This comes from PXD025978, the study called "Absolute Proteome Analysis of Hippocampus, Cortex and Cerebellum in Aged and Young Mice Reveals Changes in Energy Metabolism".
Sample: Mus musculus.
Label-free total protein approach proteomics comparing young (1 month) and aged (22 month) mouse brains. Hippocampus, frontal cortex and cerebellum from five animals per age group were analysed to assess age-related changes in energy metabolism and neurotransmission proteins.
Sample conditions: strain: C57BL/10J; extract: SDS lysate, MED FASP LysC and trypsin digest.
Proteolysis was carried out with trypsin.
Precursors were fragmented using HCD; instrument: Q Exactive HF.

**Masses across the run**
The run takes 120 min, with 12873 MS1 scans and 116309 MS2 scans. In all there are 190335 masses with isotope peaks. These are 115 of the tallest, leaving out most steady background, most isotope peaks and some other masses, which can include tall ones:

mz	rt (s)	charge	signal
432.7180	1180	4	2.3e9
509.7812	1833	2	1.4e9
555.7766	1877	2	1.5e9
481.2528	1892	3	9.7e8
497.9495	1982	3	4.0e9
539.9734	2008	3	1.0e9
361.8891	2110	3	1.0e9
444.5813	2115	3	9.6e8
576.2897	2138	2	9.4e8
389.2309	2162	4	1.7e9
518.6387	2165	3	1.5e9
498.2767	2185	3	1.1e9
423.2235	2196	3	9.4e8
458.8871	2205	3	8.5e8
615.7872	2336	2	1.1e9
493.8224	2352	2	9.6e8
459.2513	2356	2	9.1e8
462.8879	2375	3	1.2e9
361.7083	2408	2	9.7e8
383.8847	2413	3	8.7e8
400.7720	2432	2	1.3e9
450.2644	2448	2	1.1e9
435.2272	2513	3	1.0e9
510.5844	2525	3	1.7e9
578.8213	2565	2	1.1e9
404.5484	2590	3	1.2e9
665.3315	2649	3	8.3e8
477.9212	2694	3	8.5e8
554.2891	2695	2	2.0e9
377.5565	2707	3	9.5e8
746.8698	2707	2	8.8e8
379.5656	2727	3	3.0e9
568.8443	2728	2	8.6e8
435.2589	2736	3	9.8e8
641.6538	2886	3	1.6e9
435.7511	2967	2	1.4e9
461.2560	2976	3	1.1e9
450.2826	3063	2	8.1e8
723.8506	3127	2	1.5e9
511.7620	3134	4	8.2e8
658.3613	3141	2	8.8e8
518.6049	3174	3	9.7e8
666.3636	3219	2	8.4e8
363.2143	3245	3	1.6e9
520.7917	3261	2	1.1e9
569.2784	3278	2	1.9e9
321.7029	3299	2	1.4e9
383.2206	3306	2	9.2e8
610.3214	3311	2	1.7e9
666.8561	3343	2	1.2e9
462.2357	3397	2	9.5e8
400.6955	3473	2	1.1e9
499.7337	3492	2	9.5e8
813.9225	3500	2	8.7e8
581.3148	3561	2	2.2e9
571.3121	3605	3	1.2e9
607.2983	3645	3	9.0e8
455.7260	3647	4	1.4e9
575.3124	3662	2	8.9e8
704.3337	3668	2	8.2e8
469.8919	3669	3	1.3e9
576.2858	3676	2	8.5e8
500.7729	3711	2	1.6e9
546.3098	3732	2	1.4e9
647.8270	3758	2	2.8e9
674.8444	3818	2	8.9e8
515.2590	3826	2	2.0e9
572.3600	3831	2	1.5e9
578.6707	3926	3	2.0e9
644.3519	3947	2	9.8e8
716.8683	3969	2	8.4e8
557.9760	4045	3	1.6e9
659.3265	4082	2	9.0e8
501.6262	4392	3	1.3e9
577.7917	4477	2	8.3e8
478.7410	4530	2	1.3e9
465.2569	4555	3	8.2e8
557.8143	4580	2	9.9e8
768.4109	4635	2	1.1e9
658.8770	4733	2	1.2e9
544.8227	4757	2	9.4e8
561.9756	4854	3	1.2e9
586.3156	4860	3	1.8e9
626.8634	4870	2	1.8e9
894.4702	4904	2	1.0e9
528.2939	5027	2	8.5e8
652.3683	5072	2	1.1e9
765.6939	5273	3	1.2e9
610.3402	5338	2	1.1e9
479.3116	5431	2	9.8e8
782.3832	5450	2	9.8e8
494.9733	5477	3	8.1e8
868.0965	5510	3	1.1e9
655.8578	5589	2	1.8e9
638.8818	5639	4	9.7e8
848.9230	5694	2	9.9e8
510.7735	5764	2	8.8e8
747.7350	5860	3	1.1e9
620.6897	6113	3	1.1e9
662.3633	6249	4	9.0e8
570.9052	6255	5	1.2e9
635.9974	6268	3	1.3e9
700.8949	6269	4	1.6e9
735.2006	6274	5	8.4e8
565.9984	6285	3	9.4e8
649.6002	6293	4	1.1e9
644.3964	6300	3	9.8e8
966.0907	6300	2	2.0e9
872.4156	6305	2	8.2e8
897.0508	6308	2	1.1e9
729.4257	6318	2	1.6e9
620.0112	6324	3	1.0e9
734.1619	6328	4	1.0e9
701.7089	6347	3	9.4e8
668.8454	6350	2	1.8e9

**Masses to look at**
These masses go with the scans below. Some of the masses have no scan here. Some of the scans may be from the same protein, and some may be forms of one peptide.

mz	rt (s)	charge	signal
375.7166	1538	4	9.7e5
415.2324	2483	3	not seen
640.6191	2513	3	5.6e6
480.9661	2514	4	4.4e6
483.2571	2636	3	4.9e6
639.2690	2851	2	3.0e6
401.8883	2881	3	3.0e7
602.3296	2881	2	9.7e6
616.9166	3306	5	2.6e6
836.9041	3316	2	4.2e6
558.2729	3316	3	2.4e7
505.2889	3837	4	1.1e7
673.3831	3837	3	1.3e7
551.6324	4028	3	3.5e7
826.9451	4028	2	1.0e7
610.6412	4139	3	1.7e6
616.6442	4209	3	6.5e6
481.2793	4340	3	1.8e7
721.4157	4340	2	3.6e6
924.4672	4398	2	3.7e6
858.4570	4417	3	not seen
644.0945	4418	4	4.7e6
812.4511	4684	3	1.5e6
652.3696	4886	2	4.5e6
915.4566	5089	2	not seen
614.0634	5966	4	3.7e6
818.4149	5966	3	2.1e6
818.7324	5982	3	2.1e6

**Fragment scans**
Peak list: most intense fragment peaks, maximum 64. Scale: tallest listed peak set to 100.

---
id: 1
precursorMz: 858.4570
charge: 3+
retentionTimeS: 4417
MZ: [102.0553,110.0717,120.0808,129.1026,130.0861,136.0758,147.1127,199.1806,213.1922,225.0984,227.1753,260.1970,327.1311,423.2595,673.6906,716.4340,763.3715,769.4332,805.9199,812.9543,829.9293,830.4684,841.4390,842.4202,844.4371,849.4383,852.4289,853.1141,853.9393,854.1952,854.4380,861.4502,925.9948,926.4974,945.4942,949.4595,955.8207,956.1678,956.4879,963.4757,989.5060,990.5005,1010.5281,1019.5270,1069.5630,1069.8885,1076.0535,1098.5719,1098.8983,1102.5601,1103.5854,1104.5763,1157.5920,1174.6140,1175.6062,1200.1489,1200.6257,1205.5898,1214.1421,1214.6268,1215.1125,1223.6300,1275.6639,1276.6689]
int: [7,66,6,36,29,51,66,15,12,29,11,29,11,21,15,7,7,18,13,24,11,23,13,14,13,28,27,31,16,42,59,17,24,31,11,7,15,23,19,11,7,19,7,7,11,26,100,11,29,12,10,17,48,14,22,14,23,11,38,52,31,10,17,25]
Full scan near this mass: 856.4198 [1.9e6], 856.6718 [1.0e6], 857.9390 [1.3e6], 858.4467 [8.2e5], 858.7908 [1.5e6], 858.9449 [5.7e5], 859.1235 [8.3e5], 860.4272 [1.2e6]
Labelled peaks: 102.0553 (immonium E); 129.1026 (y1-H2O); 130.0861 (y1-NH3); 136.0758 (immonium Y); 147.1127 (y1); 199.1806 (a2); 227.1753 (b2); 260.1970 (y2); 423.2595 (y3); 769.4332 (b14 2+); 812.9543 (b15 2+); 925.9948 (b17 2+); 926.4974 (b17 2+ M+1); 945.4942 (b18-H2O 2+); 949.4595 (y8); 1076.0535 (b20 2+); 1157.5920 (b21 2+); 1214.1421 (b22 2+)
Best hit: IIVNDRQLACARIASPEGQDYLK, 90%

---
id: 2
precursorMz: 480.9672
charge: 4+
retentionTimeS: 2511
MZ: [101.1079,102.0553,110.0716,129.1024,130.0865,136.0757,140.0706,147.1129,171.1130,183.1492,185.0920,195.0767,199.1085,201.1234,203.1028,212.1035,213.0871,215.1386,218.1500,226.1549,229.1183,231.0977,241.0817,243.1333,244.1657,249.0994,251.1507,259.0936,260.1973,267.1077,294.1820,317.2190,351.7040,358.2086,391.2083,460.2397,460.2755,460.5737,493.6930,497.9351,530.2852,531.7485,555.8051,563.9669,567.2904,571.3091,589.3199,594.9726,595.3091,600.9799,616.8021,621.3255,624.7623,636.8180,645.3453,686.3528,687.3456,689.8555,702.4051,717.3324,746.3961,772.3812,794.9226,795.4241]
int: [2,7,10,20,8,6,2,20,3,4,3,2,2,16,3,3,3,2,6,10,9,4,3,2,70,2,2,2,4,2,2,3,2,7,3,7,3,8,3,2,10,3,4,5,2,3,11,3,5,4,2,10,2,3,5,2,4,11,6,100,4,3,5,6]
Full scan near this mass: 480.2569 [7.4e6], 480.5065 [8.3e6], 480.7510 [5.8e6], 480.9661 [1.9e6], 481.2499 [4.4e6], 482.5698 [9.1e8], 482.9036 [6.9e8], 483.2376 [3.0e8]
Labelled peaks: 101.1079 (immonium K); 102.0553 (a1); 110.0716 (immonium H); 129.1024 (y1-H2O); 130.0865 (y1-NH3); 136.0757 (immonium Y); 147.1129 (y1); 241.0817 (b4-H2O 2+); 249.0994 (b2-H2O); 267.1077 (b2); 358.2086 (y3); 493.6930 (b8-H2O 2+); 624.7623 (b10 2+)
Best hit: EHCEEYGRMLQADPNK as its M+1 isotope, 55%; or other, 45%

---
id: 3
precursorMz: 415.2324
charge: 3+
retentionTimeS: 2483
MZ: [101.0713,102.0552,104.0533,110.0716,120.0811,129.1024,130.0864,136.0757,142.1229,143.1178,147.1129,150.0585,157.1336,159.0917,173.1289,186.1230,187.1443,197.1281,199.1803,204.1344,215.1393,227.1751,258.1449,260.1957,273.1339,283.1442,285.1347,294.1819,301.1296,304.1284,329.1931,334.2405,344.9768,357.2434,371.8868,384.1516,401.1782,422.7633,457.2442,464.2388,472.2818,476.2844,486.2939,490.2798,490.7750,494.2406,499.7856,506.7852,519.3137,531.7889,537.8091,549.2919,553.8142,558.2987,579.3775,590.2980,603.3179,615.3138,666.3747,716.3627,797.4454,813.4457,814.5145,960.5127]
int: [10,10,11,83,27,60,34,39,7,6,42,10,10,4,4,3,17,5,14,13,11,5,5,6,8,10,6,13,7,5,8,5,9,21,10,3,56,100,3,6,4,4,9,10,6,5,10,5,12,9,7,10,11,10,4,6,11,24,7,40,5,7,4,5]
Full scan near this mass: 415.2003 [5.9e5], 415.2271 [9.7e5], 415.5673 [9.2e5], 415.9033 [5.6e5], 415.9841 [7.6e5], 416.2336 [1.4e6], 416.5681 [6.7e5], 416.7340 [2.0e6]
Labelled peaks: 102.0552 (immonium E); 110.0716 (immonium H); 129.1024 (y1-H2O); 130.0864 (y1-NH3); 136.0757 (immonium Y); 147.1129 (y1); 186.1230 (y2-H2O); 204.1344 (y2); 273.1339 (a2); 301.1296 (b2); 464.2388 (b7 2+); 472.2818 (y8 2+); 549.2919 (b9 2+); 553.8142 (y9 2+); 814.5145 (y7)
Best hit: HYELVRELGK, 99%

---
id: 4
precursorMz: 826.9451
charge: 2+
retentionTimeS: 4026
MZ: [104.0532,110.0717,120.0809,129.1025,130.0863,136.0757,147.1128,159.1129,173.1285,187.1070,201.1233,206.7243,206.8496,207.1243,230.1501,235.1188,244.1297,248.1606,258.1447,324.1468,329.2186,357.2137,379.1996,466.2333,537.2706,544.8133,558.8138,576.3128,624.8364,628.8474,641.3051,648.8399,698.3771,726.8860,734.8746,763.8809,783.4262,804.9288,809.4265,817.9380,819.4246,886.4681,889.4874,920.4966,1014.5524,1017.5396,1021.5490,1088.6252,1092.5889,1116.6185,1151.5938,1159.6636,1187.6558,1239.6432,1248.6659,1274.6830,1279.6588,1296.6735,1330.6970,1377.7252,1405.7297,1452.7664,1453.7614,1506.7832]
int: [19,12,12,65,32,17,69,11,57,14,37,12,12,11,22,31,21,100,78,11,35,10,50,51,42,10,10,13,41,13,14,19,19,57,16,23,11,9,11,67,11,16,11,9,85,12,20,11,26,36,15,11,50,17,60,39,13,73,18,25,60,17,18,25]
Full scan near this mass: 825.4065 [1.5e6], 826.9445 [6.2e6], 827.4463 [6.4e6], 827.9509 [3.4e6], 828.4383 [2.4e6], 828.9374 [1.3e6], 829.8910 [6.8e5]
Labelled peaks: 104.0532 (immonium M); 120.0809 (immonium F); 129.1025 (y1-H2O); 130.0863 (y1-NH3); 147.1128 (y1); 173.1285 (a2); 201.1233 (b2); 230.1501 (a3); 248.1606 (y2); 258.1447 (b3); 329.2186 (a4); 357.2137 (b4); 379.1996 (y3); 466.2333 (y4); 537.2706 (y5); 558.8138 (b11 2+); 628.8474 (b13-H2O 2+); 648.8399 (y12 2+); 698.3771 (y13 2+); 726.8860 (y14 2+); 783.4262 (y15 2+); 817.9380 (prec-H2O 2+); 889.4874 (b9); 920.4966 (y8); 1017.5396 (b10); 1021.5490 (y9); 1088.6252 (a11); 1092.5889 (y10); 1116.6185 (b11); 1159.6636 (a12); 1187.6558 (b12); 1239.6432 (y11); 1274.6830 (b13); 1279.6588 (y12-NH3); 1296.6735 (y12); 1377.7252 (y13-H2O); 1405.7297 (b14); 1452.7664 (y14); 1453.7614 (y14 M+1); 1506.7832 (b15)
Best hit: SLGVGFATRQVASMTK, 99%

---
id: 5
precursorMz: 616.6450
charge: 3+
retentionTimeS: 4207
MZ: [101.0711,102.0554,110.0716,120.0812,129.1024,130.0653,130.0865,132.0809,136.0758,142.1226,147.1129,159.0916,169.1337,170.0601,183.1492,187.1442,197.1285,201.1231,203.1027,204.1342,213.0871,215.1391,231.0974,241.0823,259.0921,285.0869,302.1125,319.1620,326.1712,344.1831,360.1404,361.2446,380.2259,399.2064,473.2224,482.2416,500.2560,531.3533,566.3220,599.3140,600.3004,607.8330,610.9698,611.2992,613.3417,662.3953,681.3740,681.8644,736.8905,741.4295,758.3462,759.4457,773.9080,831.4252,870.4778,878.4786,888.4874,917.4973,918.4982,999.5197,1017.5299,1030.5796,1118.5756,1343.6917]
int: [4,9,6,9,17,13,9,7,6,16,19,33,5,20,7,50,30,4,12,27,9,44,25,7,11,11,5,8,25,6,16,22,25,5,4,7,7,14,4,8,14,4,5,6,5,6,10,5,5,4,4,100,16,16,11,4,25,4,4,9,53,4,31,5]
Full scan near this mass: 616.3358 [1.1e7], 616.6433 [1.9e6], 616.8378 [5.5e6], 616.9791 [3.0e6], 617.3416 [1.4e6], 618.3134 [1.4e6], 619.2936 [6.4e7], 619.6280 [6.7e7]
Labelled peaks: 101.0711 (immonium Q); 102.0554 (immonium E); 129.1024 (y1-H2O); 130.0865 (y1-NH3); 147.1129 (y1); 159.0916 (immonium W); 204.1342 (y2); 285.0869 (b2-NH3); 302.1125 (b2); 319.1620 (y3); 566.3220 (y10 2+); 607.8330 (y11-H2O 2+); 610.9698 (prec-NH3 3+); 611.2992 (prec-NH3 3+ M+1); 681.3740 (y12 2+); 736.8905 (y13-NH3 2+); 773.9080 (y14 2+); 831.4252 (y15 2+); 917.4973 (y8); 918.4982 (y8 M+1); 1030.5796 (y9); 1343.6917 (y12-H2O)
Best hit: WN[Deamidated]GQETTLTRELVDGK, 99%

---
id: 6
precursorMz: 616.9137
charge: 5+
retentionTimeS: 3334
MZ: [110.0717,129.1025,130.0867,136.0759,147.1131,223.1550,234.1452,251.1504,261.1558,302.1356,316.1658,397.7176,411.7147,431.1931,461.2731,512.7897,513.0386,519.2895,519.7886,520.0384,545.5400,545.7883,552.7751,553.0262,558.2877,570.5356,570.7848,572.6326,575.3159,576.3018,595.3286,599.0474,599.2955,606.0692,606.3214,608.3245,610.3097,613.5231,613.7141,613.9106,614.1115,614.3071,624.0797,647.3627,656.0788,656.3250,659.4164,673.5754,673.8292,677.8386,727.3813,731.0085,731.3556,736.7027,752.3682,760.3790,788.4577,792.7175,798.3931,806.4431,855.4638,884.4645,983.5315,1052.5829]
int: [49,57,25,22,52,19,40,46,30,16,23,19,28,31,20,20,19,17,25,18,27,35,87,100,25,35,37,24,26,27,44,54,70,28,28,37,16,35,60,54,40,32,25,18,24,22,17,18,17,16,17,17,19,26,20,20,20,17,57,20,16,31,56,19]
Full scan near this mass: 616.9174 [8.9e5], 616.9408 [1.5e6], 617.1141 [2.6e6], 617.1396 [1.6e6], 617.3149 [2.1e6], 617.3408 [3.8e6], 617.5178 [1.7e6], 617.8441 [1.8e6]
Labelled peaks: none
Best hit: unassigned

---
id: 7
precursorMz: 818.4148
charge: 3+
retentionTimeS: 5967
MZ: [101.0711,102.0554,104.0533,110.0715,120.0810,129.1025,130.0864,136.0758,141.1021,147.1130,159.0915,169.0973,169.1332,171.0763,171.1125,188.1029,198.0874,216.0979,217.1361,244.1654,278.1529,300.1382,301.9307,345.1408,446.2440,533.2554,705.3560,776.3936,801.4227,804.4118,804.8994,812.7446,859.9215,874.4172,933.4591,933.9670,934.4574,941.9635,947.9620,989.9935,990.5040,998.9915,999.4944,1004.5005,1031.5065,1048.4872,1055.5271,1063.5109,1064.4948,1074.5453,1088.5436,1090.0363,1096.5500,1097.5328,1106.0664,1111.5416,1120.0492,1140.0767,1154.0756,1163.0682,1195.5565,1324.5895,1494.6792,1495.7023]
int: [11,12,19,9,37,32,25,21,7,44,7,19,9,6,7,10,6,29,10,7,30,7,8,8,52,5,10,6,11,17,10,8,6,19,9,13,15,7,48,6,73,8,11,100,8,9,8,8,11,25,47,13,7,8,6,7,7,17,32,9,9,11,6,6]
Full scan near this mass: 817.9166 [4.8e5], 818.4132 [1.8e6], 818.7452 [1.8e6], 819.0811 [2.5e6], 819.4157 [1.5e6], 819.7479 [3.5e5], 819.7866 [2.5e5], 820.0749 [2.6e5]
Labelled peaks: 102.0554 (immonium E); 104.0533 (immonium M); 120.0810 (immonium F); 129.1025 (y1-H2O); 130.0864 (y1-NH3); 141.1021 (internal PA-CO); 147.1130 (y1); 169.0973 (internal PA); 217.1361 (a2); 278.1529 (y2); 300.1382 (internal PAM); 446.2440 (y4); 812.7446 (prec-NH3 3+); 874.4172 (b17 2+); 947.9620 (b18 2+); 1004.5005 (b19 2+); 1031.5065 (y20 2+); 1088.5436 (b21 2+); 1096.5500 (y21-NH3 2+); 1154.0756 (b22 2+)
Best hit: LMFEELRNACRGGGVGGFLPAMK, 90%
Probable second peptide in the scan: NTEINFQLGIEFDEVTADDRK, charge 3, m/z 818.73; its peaks: 216.0979 (b2); 345.1408 (b3); 705.3560 (y6); 933.4591 (y8); 1048.4872 (y9); 1195.5565 (y10)

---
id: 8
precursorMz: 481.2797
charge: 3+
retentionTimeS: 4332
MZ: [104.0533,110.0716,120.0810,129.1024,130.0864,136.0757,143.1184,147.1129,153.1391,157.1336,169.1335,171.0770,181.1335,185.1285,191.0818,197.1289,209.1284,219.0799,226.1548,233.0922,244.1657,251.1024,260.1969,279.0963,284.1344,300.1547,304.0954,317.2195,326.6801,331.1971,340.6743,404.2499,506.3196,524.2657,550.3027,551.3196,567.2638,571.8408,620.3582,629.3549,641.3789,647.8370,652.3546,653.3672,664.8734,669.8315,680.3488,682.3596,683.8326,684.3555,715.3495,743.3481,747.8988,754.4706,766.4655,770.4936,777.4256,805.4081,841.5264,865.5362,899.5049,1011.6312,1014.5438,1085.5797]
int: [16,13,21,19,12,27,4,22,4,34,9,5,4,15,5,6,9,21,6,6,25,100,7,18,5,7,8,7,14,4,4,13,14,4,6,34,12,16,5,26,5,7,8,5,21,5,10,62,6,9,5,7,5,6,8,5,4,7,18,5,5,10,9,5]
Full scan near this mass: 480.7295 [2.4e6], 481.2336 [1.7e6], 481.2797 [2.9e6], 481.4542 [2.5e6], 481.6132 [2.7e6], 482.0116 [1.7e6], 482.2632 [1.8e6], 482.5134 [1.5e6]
Labelled peaks: 104.0533 (immonium M); 129.1024 (y1-H2O); 130.0864 (y1-NH3); 147.1129 (y1); 157.1336 (a2); 185.1285 (b2); 226.1548 (y2-H2O); 244.1657 (y2); 300.1547 (b3); 304.0954 (internal DMG); 331.1971 (y3); 506.3196 (y10 2+); 571.8408 (y11 2+); 629.3549 (y12 2+); 664.8734 (y13 2+); 770.4936 (y7); 841.5264 (y8); 1011.6312 (y10)
Best hit: LADMGIAIRVASPK, 99%
Probable second peptide in the scan: DYMFSGLK, charge 2, m/z 480.73; its peaks: 260.1969 (y2); 279.0963 (b2); 317.2195 (y3); 404.2499 (y4); 551.3196 (y5); 682.3596 (y6)

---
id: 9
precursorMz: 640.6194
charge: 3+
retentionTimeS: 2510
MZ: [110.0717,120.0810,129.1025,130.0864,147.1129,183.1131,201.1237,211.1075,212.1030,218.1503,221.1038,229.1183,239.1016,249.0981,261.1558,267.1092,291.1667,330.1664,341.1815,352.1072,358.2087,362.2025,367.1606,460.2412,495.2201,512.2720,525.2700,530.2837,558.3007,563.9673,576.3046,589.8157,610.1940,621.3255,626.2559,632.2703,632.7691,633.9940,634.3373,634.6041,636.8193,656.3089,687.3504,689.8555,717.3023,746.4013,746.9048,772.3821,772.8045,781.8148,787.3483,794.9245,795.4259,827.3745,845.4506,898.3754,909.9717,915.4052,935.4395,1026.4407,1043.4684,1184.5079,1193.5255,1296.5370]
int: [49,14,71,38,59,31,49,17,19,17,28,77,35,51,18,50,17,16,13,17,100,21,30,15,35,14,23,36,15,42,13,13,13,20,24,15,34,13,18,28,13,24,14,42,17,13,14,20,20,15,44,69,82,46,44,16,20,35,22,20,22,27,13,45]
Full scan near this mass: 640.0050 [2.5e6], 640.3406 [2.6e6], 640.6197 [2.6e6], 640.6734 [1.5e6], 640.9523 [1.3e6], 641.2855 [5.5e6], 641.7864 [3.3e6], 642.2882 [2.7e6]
Labelled peaks: 110.0717 (immonium H); 129.1025 (y1-H2O); 130.0864 (y1-NH3); 147.1129 (y1); 249.0981 (b2-H2O); 261.1558 (y2); 267.1092 (b2); 341.1815 (y3-NH3); 352.1072 (b3-H2O); 358.2087 (y3); 610.1940 (b5-H2O); 781.8148 (b13 2+); 827.3745 (y14 2+)
Best hit: EHCEEYGRMLQADPNK, 90%

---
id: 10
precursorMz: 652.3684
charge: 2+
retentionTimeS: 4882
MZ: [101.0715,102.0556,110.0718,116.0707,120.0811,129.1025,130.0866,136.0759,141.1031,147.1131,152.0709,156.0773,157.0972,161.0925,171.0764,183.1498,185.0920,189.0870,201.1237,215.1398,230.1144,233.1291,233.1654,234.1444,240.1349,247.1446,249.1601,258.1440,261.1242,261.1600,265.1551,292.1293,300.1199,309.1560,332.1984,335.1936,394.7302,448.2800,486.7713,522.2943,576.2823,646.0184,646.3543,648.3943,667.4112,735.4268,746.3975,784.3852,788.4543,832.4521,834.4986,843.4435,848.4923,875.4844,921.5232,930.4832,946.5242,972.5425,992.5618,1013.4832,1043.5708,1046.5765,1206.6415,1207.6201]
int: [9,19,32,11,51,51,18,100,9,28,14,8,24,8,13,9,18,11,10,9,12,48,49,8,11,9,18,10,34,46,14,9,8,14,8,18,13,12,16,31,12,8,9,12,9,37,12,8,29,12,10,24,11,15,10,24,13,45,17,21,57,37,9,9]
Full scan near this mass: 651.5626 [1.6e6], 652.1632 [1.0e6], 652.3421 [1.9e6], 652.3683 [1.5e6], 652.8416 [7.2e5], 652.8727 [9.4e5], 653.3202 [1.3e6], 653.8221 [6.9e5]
Labelled peaks: 120.0811 (immonium F); 129.1025 (y1-H2O); 130.0866 (y1-NH3); 147.1131 (y1); 233.1654 (a2); 234.1444 (y2); 240.1349 (internal LSG-H2O); 258.1440 (internal LSG); 261.1600 (b2); 332.1984 (b3); 394.7302 (y8 2+); 486.7713 (y10 2+); 522.2943 (y11 2+); 788.4543 (y8); 875.4844 (y9); 972.5425 (y10); 1043.5708 (y11)
Best hit: IFAPSPSLLSGSK, 85%; or other, 15%

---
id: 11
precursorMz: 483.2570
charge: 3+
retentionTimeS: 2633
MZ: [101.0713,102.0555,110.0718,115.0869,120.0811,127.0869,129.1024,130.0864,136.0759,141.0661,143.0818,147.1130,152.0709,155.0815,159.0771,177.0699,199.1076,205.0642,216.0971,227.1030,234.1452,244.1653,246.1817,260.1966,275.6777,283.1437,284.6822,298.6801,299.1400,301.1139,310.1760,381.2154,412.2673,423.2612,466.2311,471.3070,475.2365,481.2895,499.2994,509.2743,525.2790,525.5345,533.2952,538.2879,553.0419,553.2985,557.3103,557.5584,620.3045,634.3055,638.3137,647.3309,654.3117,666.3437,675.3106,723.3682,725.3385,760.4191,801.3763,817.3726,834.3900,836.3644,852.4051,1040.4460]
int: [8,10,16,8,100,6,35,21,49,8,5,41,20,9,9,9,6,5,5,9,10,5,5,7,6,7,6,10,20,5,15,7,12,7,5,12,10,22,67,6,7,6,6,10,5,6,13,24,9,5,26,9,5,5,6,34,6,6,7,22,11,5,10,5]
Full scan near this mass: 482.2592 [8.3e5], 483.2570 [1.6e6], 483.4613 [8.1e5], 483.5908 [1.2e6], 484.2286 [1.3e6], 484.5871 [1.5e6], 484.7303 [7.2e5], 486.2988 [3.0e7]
Against scan 1, this peptide measures about 1125.60 Da lighter. The peaks in common include scan 1's y1, y2 and y3.
Labelled peaks: 101.0713 (immonium Q); 102.0555 (immonium E); 129.1024 (y1-H2O); 130.0864 (y1-NH3); 136.0759 (immonium Y); 147.1130 (y1); 260.1966 (y2); 298.6801 (b6 2+); 301.1139 (internal GQD); 412.2673 (b4); 423.2612 (y3); 466.2311 (y8-H2O 2+); 471.3070 (a5); 475.2365 (y8 2+); 481.2895 (b5-H2O); 499.2994 (b5); 538.2879 (y4); 666.3437 (y5); 723.3682 (y6); 852.4051 (y7)
Best hit: ARIASPEGQDYLK, 99%

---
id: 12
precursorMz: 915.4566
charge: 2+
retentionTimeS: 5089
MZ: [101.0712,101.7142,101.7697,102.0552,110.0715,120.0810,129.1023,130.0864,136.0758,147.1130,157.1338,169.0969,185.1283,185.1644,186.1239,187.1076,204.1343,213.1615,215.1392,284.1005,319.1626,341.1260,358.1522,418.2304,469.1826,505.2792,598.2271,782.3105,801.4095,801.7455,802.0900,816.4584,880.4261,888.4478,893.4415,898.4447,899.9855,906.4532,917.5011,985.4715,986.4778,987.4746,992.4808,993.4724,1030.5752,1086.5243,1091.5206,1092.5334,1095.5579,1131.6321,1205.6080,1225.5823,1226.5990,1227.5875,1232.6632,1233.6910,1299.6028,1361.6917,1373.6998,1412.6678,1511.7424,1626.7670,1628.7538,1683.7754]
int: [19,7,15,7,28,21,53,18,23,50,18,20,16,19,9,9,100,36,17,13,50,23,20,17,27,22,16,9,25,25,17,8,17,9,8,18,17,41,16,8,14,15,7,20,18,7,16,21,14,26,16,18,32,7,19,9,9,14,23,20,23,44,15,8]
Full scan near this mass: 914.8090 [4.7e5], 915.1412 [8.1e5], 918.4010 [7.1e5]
Labelled peaks: 102.0552 (immonium E); 129.1023 (y1-H2O); 130.0864 (y1-NH3); 147.1130 (y1); 185.1644 (internal LV-CO); 186.1239 (y2-H2O); 187.1076 (y2-NH3); 204.1343 (y2); 213.1615 (internal LV); 215.1392 (internal TL); 284.1005 (b2-NH3); 319.1626 (y3); 341.1260 (b3-NH3); 358.1522 (b3); 418.2304 (y4); 469.1826 (b4); 598.2271 (b5); 782.3105 (b7-H2O); 816.4584 (y7); 906.4532 (prec-H2O 2+); 917.5011 (y8); 1030.5752 (y9); 1131.6321 (y10); 1232.6632 (y11); 1299.6028 (b11); 1412.6678 (b12); 1511.7424 (b13); 1626.7670 (b14); 1683.7754 (b15)
Best hit: WNGQ[Ammonia-loss]ETTLTRELVDGK, 45%; or WN[Ammonia-loss]GQETTLTRELVDGK, 20%; or other, 35%
Positional isomers that this scan does not fully resolve.

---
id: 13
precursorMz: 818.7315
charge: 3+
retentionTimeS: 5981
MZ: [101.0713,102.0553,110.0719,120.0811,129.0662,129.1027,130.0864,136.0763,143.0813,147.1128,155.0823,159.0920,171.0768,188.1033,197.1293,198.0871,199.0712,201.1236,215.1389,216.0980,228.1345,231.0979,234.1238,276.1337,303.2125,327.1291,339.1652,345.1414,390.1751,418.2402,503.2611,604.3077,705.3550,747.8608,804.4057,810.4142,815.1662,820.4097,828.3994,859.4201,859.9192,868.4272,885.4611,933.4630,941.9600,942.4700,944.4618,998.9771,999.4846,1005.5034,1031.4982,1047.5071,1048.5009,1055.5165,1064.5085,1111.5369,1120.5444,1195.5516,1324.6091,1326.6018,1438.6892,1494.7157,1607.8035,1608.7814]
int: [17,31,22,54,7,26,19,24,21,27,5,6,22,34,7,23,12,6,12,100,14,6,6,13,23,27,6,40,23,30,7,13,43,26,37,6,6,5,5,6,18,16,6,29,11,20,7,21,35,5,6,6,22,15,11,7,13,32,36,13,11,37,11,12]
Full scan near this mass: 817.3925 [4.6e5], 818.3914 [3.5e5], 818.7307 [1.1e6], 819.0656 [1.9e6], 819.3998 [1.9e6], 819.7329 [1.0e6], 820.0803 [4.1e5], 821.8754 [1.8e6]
Labelled peaks: 101.0713 (immonium Q); 102.0553 (immonium E); 120.0811 (immonium F); 129.1027 (y1-H2O); 130.0864 (y1-NH3); 147.1128 (y1); 188.1033 (a2); 198.0871 (b2-H2O); 199.0712 (b2-NH3); 201.1236 (internal VT); 216.0980 (b2); 228.1345 (internal IN); 231.0979 (internal TE); 276.1337 (internal FQ); 303.2125 (y2); 327.1291 (b3-H2O); 345.1414 (b3); 390.1751 (internal NFQ); 418.2402 (y3); 503.2611 (internal INFQ); 604.3077 (y5); 705.3550 (y6); 747.8608 (y13 2+); 804.4057 (y7); 859.4201 (y15-H2O 2+); 859.9192 (y15-NH3 2+); 868.4272 (y15 2+); 933.4630 (y8); 941.9600 (y16 2+); 942.4700 (b8-H2O); 998.9771 (y17 2+); 999.4846 (b9-H2O); 1048.5009 (y9); 1055.5165 (y18 2+); 1111.5369 (y19-NH3 2+); 1195.5516 (y10); 1324.6091 (y11); 1494.7157 (y13); 1607.8035 (y14)
Best hit: NTEINFQLGIEFDEVTADDRK, 99%

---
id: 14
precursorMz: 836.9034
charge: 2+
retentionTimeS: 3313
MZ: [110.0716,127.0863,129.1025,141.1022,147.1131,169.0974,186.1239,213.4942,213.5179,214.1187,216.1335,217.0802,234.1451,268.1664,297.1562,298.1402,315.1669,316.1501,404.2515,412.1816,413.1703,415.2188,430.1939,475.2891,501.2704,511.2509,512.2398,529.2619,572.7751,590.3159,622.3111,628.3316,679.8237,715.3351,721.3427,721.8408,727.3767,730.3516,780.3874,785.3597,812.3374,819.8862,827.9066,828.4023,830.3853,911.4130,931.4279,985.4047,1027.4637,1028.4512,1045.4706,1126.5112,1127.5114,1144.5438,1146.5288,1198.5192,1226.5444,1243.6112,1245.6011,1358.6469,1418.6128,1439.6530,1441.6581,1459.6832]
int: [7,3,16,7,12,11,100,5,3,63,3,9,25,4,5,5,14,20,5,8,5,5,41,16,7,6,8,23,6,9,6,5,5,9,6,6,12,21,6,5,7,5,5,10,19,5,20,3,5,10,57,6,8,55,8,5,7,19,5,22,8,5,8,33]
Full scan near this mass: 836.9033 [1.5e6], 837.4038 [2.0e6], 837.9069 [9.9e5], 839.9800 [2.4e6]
Labelled peaks: 110.0716 (immonium H); 129.1025 (y1-H2O); 147.1131 (y1); 186.1239 (a2); 214.1187 (b2); 216.1335 (y2-H2O); 217.0802 (internal TD); 234.1451 (y2); 297.1562 (b3-H2O); 298.1402 (b3-NH3); 315.1669 (b3); 316.1501 (internal VTD); 404.2515 (y4); 412.1816 (b4-H2O); 413.1703 (b4-NH3); 415.2188 (internal VTDV); 430.1939 (b4); 475.2891 (y5); 501.2704 (a5); 511.2509 (b5-H2O); 512.2398 (b5-NH3); 529.2619 (b5); 572.7751 (y11 2+); 590.3159 (y6); 622.3111 (y12 2+); 628.3316 (b6); 679.8237 (y13 2+); 721.3427 (y14-H2O 2+); 721.8408 (y14-NH3 2+); 727.3767 (y7); 730.3516 (y14 2+); 830.3853 (y8); 931.4279 (y9); 1027.4637 (y10-H2O); 1028.4512 (y10-NH3); 1045.4706 (y10); 1127.5114 (y11-NH3); 1144.5438 (y11); 1198.5192 (b11); 1243.6112 (y12); 1358.6469 (y13); 1439.6530 (b14); 1459.6832 (y14)
Best hit: NVTDVVNTCHDAGISK, 99%

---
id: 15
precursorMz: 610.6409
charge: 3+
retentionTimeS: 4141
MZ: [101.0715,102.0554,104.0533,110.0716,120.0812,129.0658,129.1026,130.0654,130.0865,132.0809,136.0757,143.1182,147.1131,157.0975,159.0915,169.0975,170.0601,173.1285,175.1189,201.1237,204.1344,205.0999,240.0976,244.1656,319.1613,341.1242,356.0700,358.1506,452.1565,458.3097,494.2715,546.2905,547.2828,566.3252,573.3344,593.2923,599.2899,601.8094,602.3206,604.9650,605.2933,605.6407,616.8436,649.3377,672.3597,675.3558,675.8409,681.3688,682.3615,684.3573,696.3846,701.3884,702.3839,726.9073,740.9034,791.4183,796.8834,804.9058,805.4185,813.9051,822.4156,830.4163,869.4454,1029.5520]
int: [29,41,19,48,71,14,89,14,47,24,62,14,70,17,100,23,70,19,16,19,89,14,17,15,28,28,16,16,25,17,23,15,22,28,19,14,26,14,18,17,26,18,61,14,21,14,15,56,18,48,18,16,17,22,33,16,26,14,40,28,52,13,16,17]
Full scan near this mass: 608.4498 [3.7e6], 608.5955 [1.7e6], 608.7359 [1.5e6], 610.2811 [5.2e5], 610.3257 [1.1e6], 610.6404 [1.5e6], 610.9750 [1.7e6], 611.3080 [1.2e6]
Compared with scan 5, this peptide measures about 18.01 Da lighter. The peaks in common include that scan's y1, y2, y3, y10 2+ and y12 2+. Shifted by that mass, divided by the ion's charge: scan 5's y15 2+ to 822.4156.
Labelled peaks: 102.0554 (immonium E); 129.1026 (y1-H2O); 130.0865 (y1-NH3); 147.1131 (y1); 159.0915 (immonium W); 204.1344 (y2); 319.1613 (y3); 341.1242 (b3-NH3); 358.1506 (b3); 452.1565 (b4-NH3); 566.3252 (y10 2+); 604.9650 (prec-NH3 3+); 616.8436 (y11 2+); 672.3597 (y12-H2O 2+); 681.3688 (y12 2+); 822.4156 (y15 2+)
Best hit: WNGQ[Ammonia-loss]ETTLTRELVDGK, 60%; or WN[Ammonia-loss]GQETTLTRELVDGK, 15%; or other, 25%
Positional isomers that this scan does not fully resolve.

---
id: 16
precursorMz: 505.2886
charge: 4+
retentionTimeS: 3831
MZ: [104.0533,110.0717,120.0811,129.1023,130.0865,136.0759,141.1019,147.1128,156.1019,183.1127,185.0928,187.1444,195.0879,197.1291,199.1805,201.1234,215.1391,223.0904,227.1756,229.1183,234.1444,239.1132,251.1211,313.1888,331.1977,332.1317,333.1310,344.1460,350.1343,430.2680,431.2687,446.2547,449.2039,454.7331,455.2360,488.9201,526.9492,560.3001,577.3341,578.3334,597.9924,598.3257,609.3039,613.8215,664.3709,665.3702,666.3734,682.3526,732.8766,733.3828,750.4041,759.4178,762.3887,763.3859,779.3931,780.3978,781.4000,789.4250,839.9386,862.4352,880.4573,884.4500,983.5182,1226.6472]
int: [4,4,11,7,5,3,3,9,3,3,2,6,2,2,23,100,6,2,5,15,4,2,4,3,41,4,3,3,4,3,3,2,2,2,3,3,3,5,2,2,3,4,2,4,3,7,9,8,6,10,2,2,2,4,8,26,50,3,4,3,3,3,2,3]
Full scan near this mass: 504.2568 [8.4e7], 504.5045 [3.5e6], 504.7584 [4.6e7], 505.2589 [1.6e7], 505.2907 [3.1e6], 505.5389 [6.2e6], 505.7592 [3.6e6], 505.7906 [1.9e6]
Labelled peaks: 110.0717 (immonium H); 129.1023 (y1-H2O); 130.0865 (y1-NH3); 136.0759 (immonium Y); 147.1128 (y1); 199.1805 (a2); 227.1756 (b2); 455.2360 (y12 3+); 488.9201 (y13 3+); 560.3001 (y15 3+); 597.9924 (y16 3+); 598.3257 (y16 3+ M+1); 613.8215 (y11 2+); 682.3526 (y12 2+); 732.8766 (y13 2+); 780.3978 (y6-NH3); 789.4250 (y14 2+); 839.9386 (y15 2+); 884.4500 (y7); 983.5182 (y8); 1226.6472 (y11)
Best hit: LILTLTHGSVVSTRTYEK, 99%
Probable second peptide in the scan: DIDSFVPSK, charge 2, m/z 504.26; its peaks: 229.1183 (b2); 234.1444 (y2); 331.1977 (y3); 344.1460 (b3); 430.2680 (y4); 577.3341 (y5); 664.3709 (y6); 779.3931 (y7)

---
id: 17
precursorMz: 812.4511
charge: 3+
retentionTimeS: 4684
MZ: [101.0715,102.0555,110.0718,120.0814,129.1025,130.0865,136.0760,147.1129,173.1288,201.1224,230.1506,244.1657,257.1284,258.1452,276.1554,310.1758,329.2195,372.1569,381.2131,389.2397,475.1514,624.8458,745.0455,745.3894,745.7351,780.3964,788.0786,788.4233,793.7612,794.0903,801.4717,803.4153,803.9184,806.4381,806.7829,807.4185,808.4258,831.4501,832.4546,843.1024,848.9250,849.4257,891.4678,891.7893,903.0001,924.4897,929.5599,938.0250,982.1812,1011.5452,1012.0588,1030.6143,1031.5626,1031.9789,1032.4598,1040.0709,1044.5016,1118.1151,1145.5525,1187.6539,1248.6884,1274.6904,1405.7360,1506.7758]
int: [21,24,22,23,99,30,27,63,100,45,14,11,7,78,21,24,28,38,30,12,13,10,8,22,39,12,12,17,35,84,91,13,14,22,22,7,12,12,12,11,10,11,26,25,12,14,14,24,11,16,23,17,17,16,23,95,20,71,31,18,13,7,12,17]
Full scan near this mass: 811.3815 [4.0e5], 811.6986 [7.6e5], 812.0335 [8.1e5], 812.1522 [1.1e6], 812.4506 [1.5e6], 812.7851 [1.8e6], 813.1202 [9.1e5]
Relative to scan 4, the neutral mass is about 782.46 Da heavier. Recurring here: that scan's b2, b3, b12, b13, b14, b15 and y1. Shifted by that mass, divided by the ion's charge: that scan's y2 to 1030.6143 (y9 here), y4 to 1248.6884 (y11 here), y12 2+ to 1040.0709 (y19 2+ here), y14 2+ to 1118.1151 (y21 2+ here).
Labelled peaks: 101.0715 (immonium Q); 102.0555 (immonium E); 120.0814 (immonium F); 129.1025 (y1-H2O); 130.0865 (y1-NH3); 147.1129 (y1); 173.1288 (a2); 201.1224 (b2); 230.1506 (a3); 258.1452 (b3); 276.1554 (y2); 389.2397 (y3); 624.8458 (y11 2+); 801.4717 (y7); 806.4381 (prec-H2O 3+); 929.5599 (y8); 938.0250 (y17 2+); 1030.6143 (y9); 1031.5626 (y19-NH3 2+); 1040.0709 (y19 2+); 1118.1151 (y21 2+); 1187.6539 (b12); 1248.6884 (y11); 1274.6904 (b13); 1405.7360 (b14); 1506.7758 (b15)
Best hit: SLGVGFATRQVASMTKPTTIIEK, 99%

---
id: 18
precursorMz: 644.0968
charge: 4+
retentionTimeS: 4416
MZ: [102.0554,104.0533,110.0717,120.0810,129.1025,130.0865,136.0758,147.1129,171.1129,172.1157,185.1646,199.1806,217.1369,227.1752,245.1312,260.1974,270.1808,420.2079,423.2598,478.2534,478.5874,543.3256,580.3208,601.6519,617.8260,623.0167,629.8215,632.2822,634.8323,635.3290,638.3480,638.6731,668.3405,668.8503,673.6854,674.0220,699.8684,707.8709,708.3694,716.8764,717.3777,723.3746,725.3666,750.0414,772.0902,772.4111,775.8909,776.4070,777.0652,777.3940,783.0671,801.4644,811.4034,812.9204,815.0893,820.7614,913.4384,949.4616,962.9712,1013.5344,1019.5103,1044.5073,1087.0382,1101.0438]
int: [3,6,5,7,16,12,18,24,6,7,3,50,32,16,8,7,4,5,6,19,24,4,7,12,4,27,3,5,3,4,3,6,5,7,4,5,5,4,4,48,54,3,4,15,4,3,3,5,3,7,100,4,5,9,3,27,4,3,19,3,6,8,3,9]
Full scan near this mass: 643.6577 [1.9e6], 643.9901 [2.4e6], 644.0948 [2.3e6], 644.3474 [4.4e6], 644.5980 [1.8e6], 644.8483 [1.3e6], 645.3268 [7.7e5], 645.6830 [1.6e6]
The same neutral mass as scan 1, at another charge and at about the same time. Shared peaks include that scan's b2, y1, y2, y3 and y8.
Labelled peaks: 102.0554 (immonium E); 129.1025 (y1-H2O); 130.0865 (y1-NH3); 136.0758 (immonium Y); 147.1129 (y1); 199.1806 (a2); 227.1752 (b2); 260.1974 (y2); 423.2598 (y3); 673.6854 (y18 3+); 674.0220 (y18 3+ M+1); 750.0414 (y20 3+); 775.8909 (y14 2+); 783.0671 (y21 3+); 811.4034 (y15 2+); 820.7614 (y22 3+); 949.4616 (y8)
Best hit: IIVNDRQLACARIASPEGQDYLK, 99%

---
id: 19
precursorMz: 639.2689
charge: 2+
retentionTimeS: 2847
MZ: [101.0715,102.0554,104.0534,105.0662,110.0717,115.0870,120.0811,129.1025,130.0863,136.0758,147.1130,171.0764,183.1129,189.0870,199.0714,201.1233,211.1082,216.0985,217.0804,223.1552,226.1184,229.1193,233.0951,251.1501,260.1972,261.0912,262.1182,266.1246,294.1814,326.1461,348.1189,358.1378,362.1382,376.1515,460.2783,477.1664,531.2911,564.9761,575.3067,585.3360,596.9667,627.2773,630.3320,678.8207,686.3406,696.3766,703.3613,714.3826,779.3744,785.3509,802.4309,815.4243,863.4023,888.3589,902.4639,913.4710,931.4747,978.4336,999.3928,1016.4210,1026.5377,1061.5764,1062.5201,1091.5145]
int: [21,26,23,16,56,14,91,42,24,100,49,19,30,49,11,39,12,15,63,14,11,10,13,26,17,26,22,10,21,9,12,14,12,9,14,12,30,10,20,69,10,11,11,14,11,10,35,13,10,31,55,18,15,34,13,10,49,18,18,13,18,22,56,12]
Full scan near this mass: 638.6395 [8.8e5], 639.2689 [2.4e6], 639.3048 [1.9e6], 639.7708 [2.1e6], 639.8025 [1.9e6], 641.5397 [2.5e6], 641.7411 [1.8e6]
Labelled peaks: 101.0715 (immonium Q); 102.0554 (immonium E); 120.0811 (immonium F); 129.1025 (y1-H2O); 130.0863 (y1-NH3); 147.1130 (y1); 262.1182 (b2); 294.1814 (y2); 627.2773 (y5); 785.3509 (y7); 888.3589 (y8); 999.3928 (y9-NH3); 1016.4210 (y9)
Best hit: FNQCGTCTEFK, 99%
Probable second peptide in the scan: SEMEVQDAELK, charge 2, m/z 639.80; its peaks: 217.0804 (b2); 260.1972 (y2); 460.2783 (y4); 477.1664 (b4); 575.3067 (y5); 703.3613 (y6); 802.4309 (y7); 931.4747 (y8); 1062.5201 (y9)

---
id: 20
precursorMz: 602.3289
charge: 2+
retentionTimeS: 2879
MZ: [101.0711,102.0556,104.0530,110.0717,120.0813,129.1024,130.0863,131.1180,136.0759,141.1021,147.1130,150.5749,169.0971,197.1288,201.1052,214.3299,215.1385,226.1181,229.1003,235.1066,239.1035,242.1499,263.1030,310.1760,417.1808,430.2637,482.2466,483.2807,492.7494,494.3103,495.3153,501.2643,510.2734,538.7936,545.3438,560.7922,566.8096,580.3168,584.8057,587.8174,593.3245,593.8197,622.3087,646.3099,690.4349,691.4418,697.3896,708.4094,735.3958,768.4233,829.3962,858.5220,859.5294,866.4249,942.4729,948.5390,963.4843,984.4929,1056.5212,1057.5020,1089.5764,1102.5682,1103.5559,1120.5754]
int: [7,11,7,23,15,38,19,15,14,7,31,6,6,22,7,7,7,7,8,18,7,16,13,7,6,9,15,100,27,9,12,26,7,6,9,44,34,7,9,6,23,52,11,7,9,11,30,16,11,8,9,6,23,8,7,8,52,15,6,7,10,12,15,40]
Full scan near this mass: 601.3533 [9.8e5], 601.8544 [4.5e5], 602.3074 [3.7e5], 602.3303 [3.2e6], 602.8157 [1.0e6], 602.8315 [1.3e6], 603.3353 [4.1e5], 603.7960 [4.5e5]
Labelled peaks: 102.0556 (immonium E); 110.0717 (immonium H); 129.1024 (y1-H2O); 130.0863 (y1-NH3); 136.0759 (immonium Y); 147.1130 (y1); 310.1760 (y2); 593.3245 (prec-H2O 2+); 593.8197 (prec-NH3 2+); 708.4094 (b6)
Best hit: KETHIVWYK, 90%

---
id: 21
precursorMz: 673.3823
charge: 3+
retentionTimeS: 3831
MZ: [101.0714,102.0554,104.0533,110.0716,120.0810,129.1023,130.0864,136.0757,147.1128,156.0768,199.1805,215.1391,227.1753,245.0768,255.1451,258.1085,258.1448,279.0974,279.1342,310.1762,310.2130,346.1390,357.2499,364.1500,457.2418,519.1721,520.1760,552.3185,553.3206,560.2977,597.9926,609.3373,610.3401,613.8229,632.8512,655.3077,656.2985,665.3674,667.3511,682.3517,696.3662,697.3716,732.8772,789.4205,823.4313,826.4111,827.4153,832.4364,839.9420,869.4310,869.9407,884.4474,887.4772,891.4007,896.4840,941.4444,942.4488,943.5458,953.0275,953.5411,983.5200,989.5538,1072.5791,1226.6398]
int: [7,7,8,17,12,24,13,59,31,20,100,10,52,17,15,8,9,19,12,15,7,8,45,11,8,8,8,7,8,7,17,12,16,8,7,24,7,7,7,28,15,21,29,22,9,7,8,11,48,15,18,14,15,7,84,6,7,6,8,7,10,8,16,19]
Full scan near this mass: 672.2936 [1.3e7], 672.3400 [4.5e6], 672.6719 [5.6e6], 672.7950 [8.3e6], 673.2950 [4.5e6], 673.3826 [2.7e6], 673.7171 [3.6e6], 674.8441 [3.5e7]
The same neutral mass as scan 16, in a different charge state and at about the same time. The peaks in common include scan 16's y11, y11 2+, y12 2+, y13 2+, y14 2+, y15 2+, y15 3+ and y16 3+.
Labelled peaks: 102.0554 (immonium E); 110.0716 (immonium H); 129.1023 (y1-H2O); 130.0864 (y1-NH3); 136.0757 (immonium Y); 147.1128 (y1); 199.1805 (a2); 215.1391 (internal LT); 227.1753 (b2); 258.1448 (y2-H2O); 560.2977 (y15 3+); 597.9926 (y16 3+); 613.8229 (y11 2+); 682.3517 (y12 2+); 696.3662 (y5); 732.8772 (y13 2+); 789.4205 (y14 2+); 839.9420 (y15 2+); 884.4474 (y7); 887.4772 (y16-H2O 2+); 896.4840 (y16 2+); 953.0275 (y17 2+); 983.5200 (y8); 1226.6398 (y11)
Best hit: LILTLTHGSVVSTRTYEK, 99%

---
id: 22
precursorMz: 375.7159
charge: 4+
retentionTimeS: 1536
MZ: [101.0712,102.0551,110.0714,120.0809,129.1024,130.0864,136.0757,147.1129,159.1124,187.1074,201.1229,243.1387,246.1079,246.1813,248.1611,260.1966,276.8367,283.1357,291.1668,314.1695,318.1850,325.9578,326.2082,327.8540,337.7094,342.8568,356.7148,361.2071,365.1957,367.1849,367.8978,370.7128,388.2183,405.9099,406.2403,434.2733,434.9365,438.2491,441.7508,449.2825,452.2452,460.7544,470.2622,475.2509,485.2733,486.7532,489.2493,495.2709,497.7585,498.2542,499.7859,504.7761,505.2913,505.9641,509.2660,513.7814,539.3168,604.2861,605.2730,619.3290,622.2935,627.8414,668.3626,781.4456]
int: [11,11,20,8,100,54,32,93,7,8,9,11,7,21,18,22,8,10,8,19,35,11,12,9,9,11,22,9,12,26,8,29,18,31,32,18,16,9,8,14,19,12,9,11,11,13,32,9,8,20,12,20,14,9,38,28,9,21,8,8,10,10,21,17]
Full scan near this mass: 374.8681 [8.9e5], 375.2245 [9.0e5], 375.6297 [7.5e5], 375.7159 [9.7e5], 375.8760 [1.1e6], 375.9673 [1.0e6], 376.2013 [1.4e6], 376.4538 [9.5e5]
Labelled peaks: 101.0712 (immonium Q); 110.0714 (immonium H); 120.0809 (immonium F); 129.1024 (y1-H2O); 130.0864 (y1-NH3); 147.1129 (y1); 246.1813 (y2); 337.7094 (b5 2+); 342.8568 (b8 3+); 361.2071 (y3); 406.2403 (b6 2+); 470.2622 (b7 2+); 504.7761 (b8-H2O 2+); 513.7814 (b8 2+); 619.3290 (b10-NH3 2+); 627.8414 (b10 2+); 668.3626 (b11-H2O 2+)
Best hit: RFITRHQSIDVK, 99%

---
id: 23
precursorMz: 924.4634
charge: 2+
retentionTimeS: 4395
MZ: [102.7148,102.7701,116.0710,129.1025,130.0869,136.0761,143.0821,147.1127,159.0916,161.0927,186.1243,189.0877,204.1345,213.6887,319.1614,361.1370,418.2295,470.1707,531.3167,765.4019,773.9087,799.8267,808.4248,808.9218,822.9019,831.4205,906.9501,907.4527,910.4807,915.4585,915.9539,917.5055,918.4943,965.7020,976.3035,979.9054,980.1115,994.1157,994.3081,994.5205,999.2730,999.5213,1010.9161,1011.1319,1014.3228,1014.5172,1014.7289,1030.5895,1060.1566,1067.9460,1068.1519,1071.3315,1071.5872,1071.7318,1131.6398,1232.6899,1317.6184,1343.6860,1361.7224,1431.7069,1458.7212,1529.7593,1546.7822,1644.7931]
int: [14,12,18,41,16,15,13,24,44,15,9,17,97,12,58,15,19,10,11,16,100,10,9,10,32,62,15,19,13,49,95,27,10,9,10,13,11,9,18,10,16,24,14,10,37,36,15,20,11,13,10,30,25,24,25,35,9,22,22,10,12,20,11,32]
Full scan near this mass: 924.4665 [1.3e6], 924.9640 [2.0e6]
Same neutral mass as scan 5, in a different charge state, but 3 min later. The peaks in common include that scan's y1, y2, y3, y8, y9, y14 2+ and y15 2+.
Labelled peaks: 129.1025 (y1-H2O); 130.0869 (y1-NH3); 147.1127 (y1); 159.0916 (immonium W); 186.1243 (y2-H2O); 204.1345 (y2); 319.1614 (y3); 418.2295 (y4); 470.1707 (b4-NH3); 531.3167 (y5); 765.4019 (y14-NH3 2+); 773.9087 (y14 2+); 822.9019 (b14 2+); 831.4205 (y15 2+); 915.4585 (prec-H2O 2+); 915.9539 (prec-NH3 2+); 917.5055 (y8); 1030.5895 (y9); 1131.6398 (y10); 1232.6899 (y11); 1317.6184 (b11); 1361.7224 (y12); 1529.7593 (b13); 1644.7931 (b14)
Best hit: WN[Deamidated]GQETTLTRELVDGK, 99%

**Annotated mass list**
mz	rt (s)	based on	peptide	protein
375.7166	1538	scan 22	RFITRHQSIDVK	Ankrd34b
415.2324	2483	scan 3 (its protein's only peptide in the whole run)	HYELVRELGK	Sbk1 (rests on one peptide)
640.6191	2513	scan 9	EHCEEYGRMLQADPNK	Rtcb
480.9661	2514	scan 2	EHCEEYGRMLQADPNK as its M+1 isotope (uncertain)	Rtcb, if the peptide is right
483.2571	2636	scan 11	ARIASPEGQDYLK	Rtcb
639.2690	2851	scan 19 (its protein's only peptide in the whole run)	FNQCGTCTEFK	Ctsz (rests on one peptide)
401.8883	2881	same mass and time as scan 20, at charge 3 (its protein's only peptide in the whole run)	KETHIVWYK	Myom1 (rests on one peptide)
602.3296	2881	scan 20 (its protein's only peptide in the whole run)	KETHIVWYK	Myom1 (rests on one peptide)
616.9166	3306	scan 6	not assigned	-
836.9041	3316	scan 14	NVTDVVNTCHDAGISK	Rtcb
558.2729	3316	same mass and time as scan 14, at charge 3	NVTDVVNTCHDAGISK	Rtcb
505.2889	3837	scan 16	LILTLTHGSVVSTRTYEK	Fabp3
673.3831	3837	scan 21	LILTLTHGSVVSTRTYEK	Fabp3
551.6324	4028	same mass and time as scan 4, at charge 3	SLGVGFATRQVASMTK	Fabp3
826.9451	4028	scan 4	SLGVGFATRQVASMTK	Fabp3
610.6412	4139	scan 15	WNGQ[Ammonia-loss]ETTLTRELVDGK (uncertain)	Fabp3, if the peptide is right
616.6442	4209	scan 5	WN[Deamidated]GQETTLTRELVDGK	Fabp3
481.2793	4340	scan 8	LADMGIAIRVASPK	Rtcb
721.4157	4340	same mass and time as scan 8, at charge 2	LADMGIAIRVASPK	Rtcb
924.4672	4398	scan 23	WN[Deamidated]GQETTLTRELVDGK	Fabp3
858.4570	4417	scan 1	IIVNDRQLACARIASPEGQDYLK	Rtcb
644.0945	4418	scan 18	IIVNDRQLACARIASPEGQDYLK	Rtcb
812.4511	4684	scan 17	SLGVGFATRQVASMTKPTTIIEK	Fabp3
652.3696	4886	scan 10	IFAPSPSLLSGSK	Ankrd34b
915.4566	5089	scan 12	WNGQ[Ammonia-loss]ETTLTRELVDGK (only a guess)	Fabp3, if the peptide is right
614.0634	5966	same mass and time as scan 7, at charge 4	LMFEELRNACRGGGVGGFLPAMK	Rtcb
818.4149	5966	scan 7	LMFEELRNACRGGGVGGFLPAMK	Rtcb
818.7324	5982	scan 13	NTEINFQLGIEFDEVTADDRK	Fabp3

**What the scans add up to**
- Scans 1, 7, 8, 9, 11, 14 and 18: 6 peptides of RNA-splicing ligase RtcB homolog (Rtcb, Q99LF4). These scans cover residues 45-67, 191-206, 286-308, 452-465 and 477-492 of its 505 residues. Scan 2 may belong here too.
- Scans 4, 5, 13, 16, 17, 21 and 23: 5 peptides of Fatty acid-binding protein, heart (Fabp3, P11404). These scans cover residues 23-45, 60-80 and 98-131 of its 133 residues. Scans 12 and 15 may belong here too.
- Scans 10 and 22: 2 peptides of Ankyrin repeat domain-containing protein 34B (Ankrd34b, Q3UUF8). These scans cover residues 286-297 and 390-402 of its 508 residues.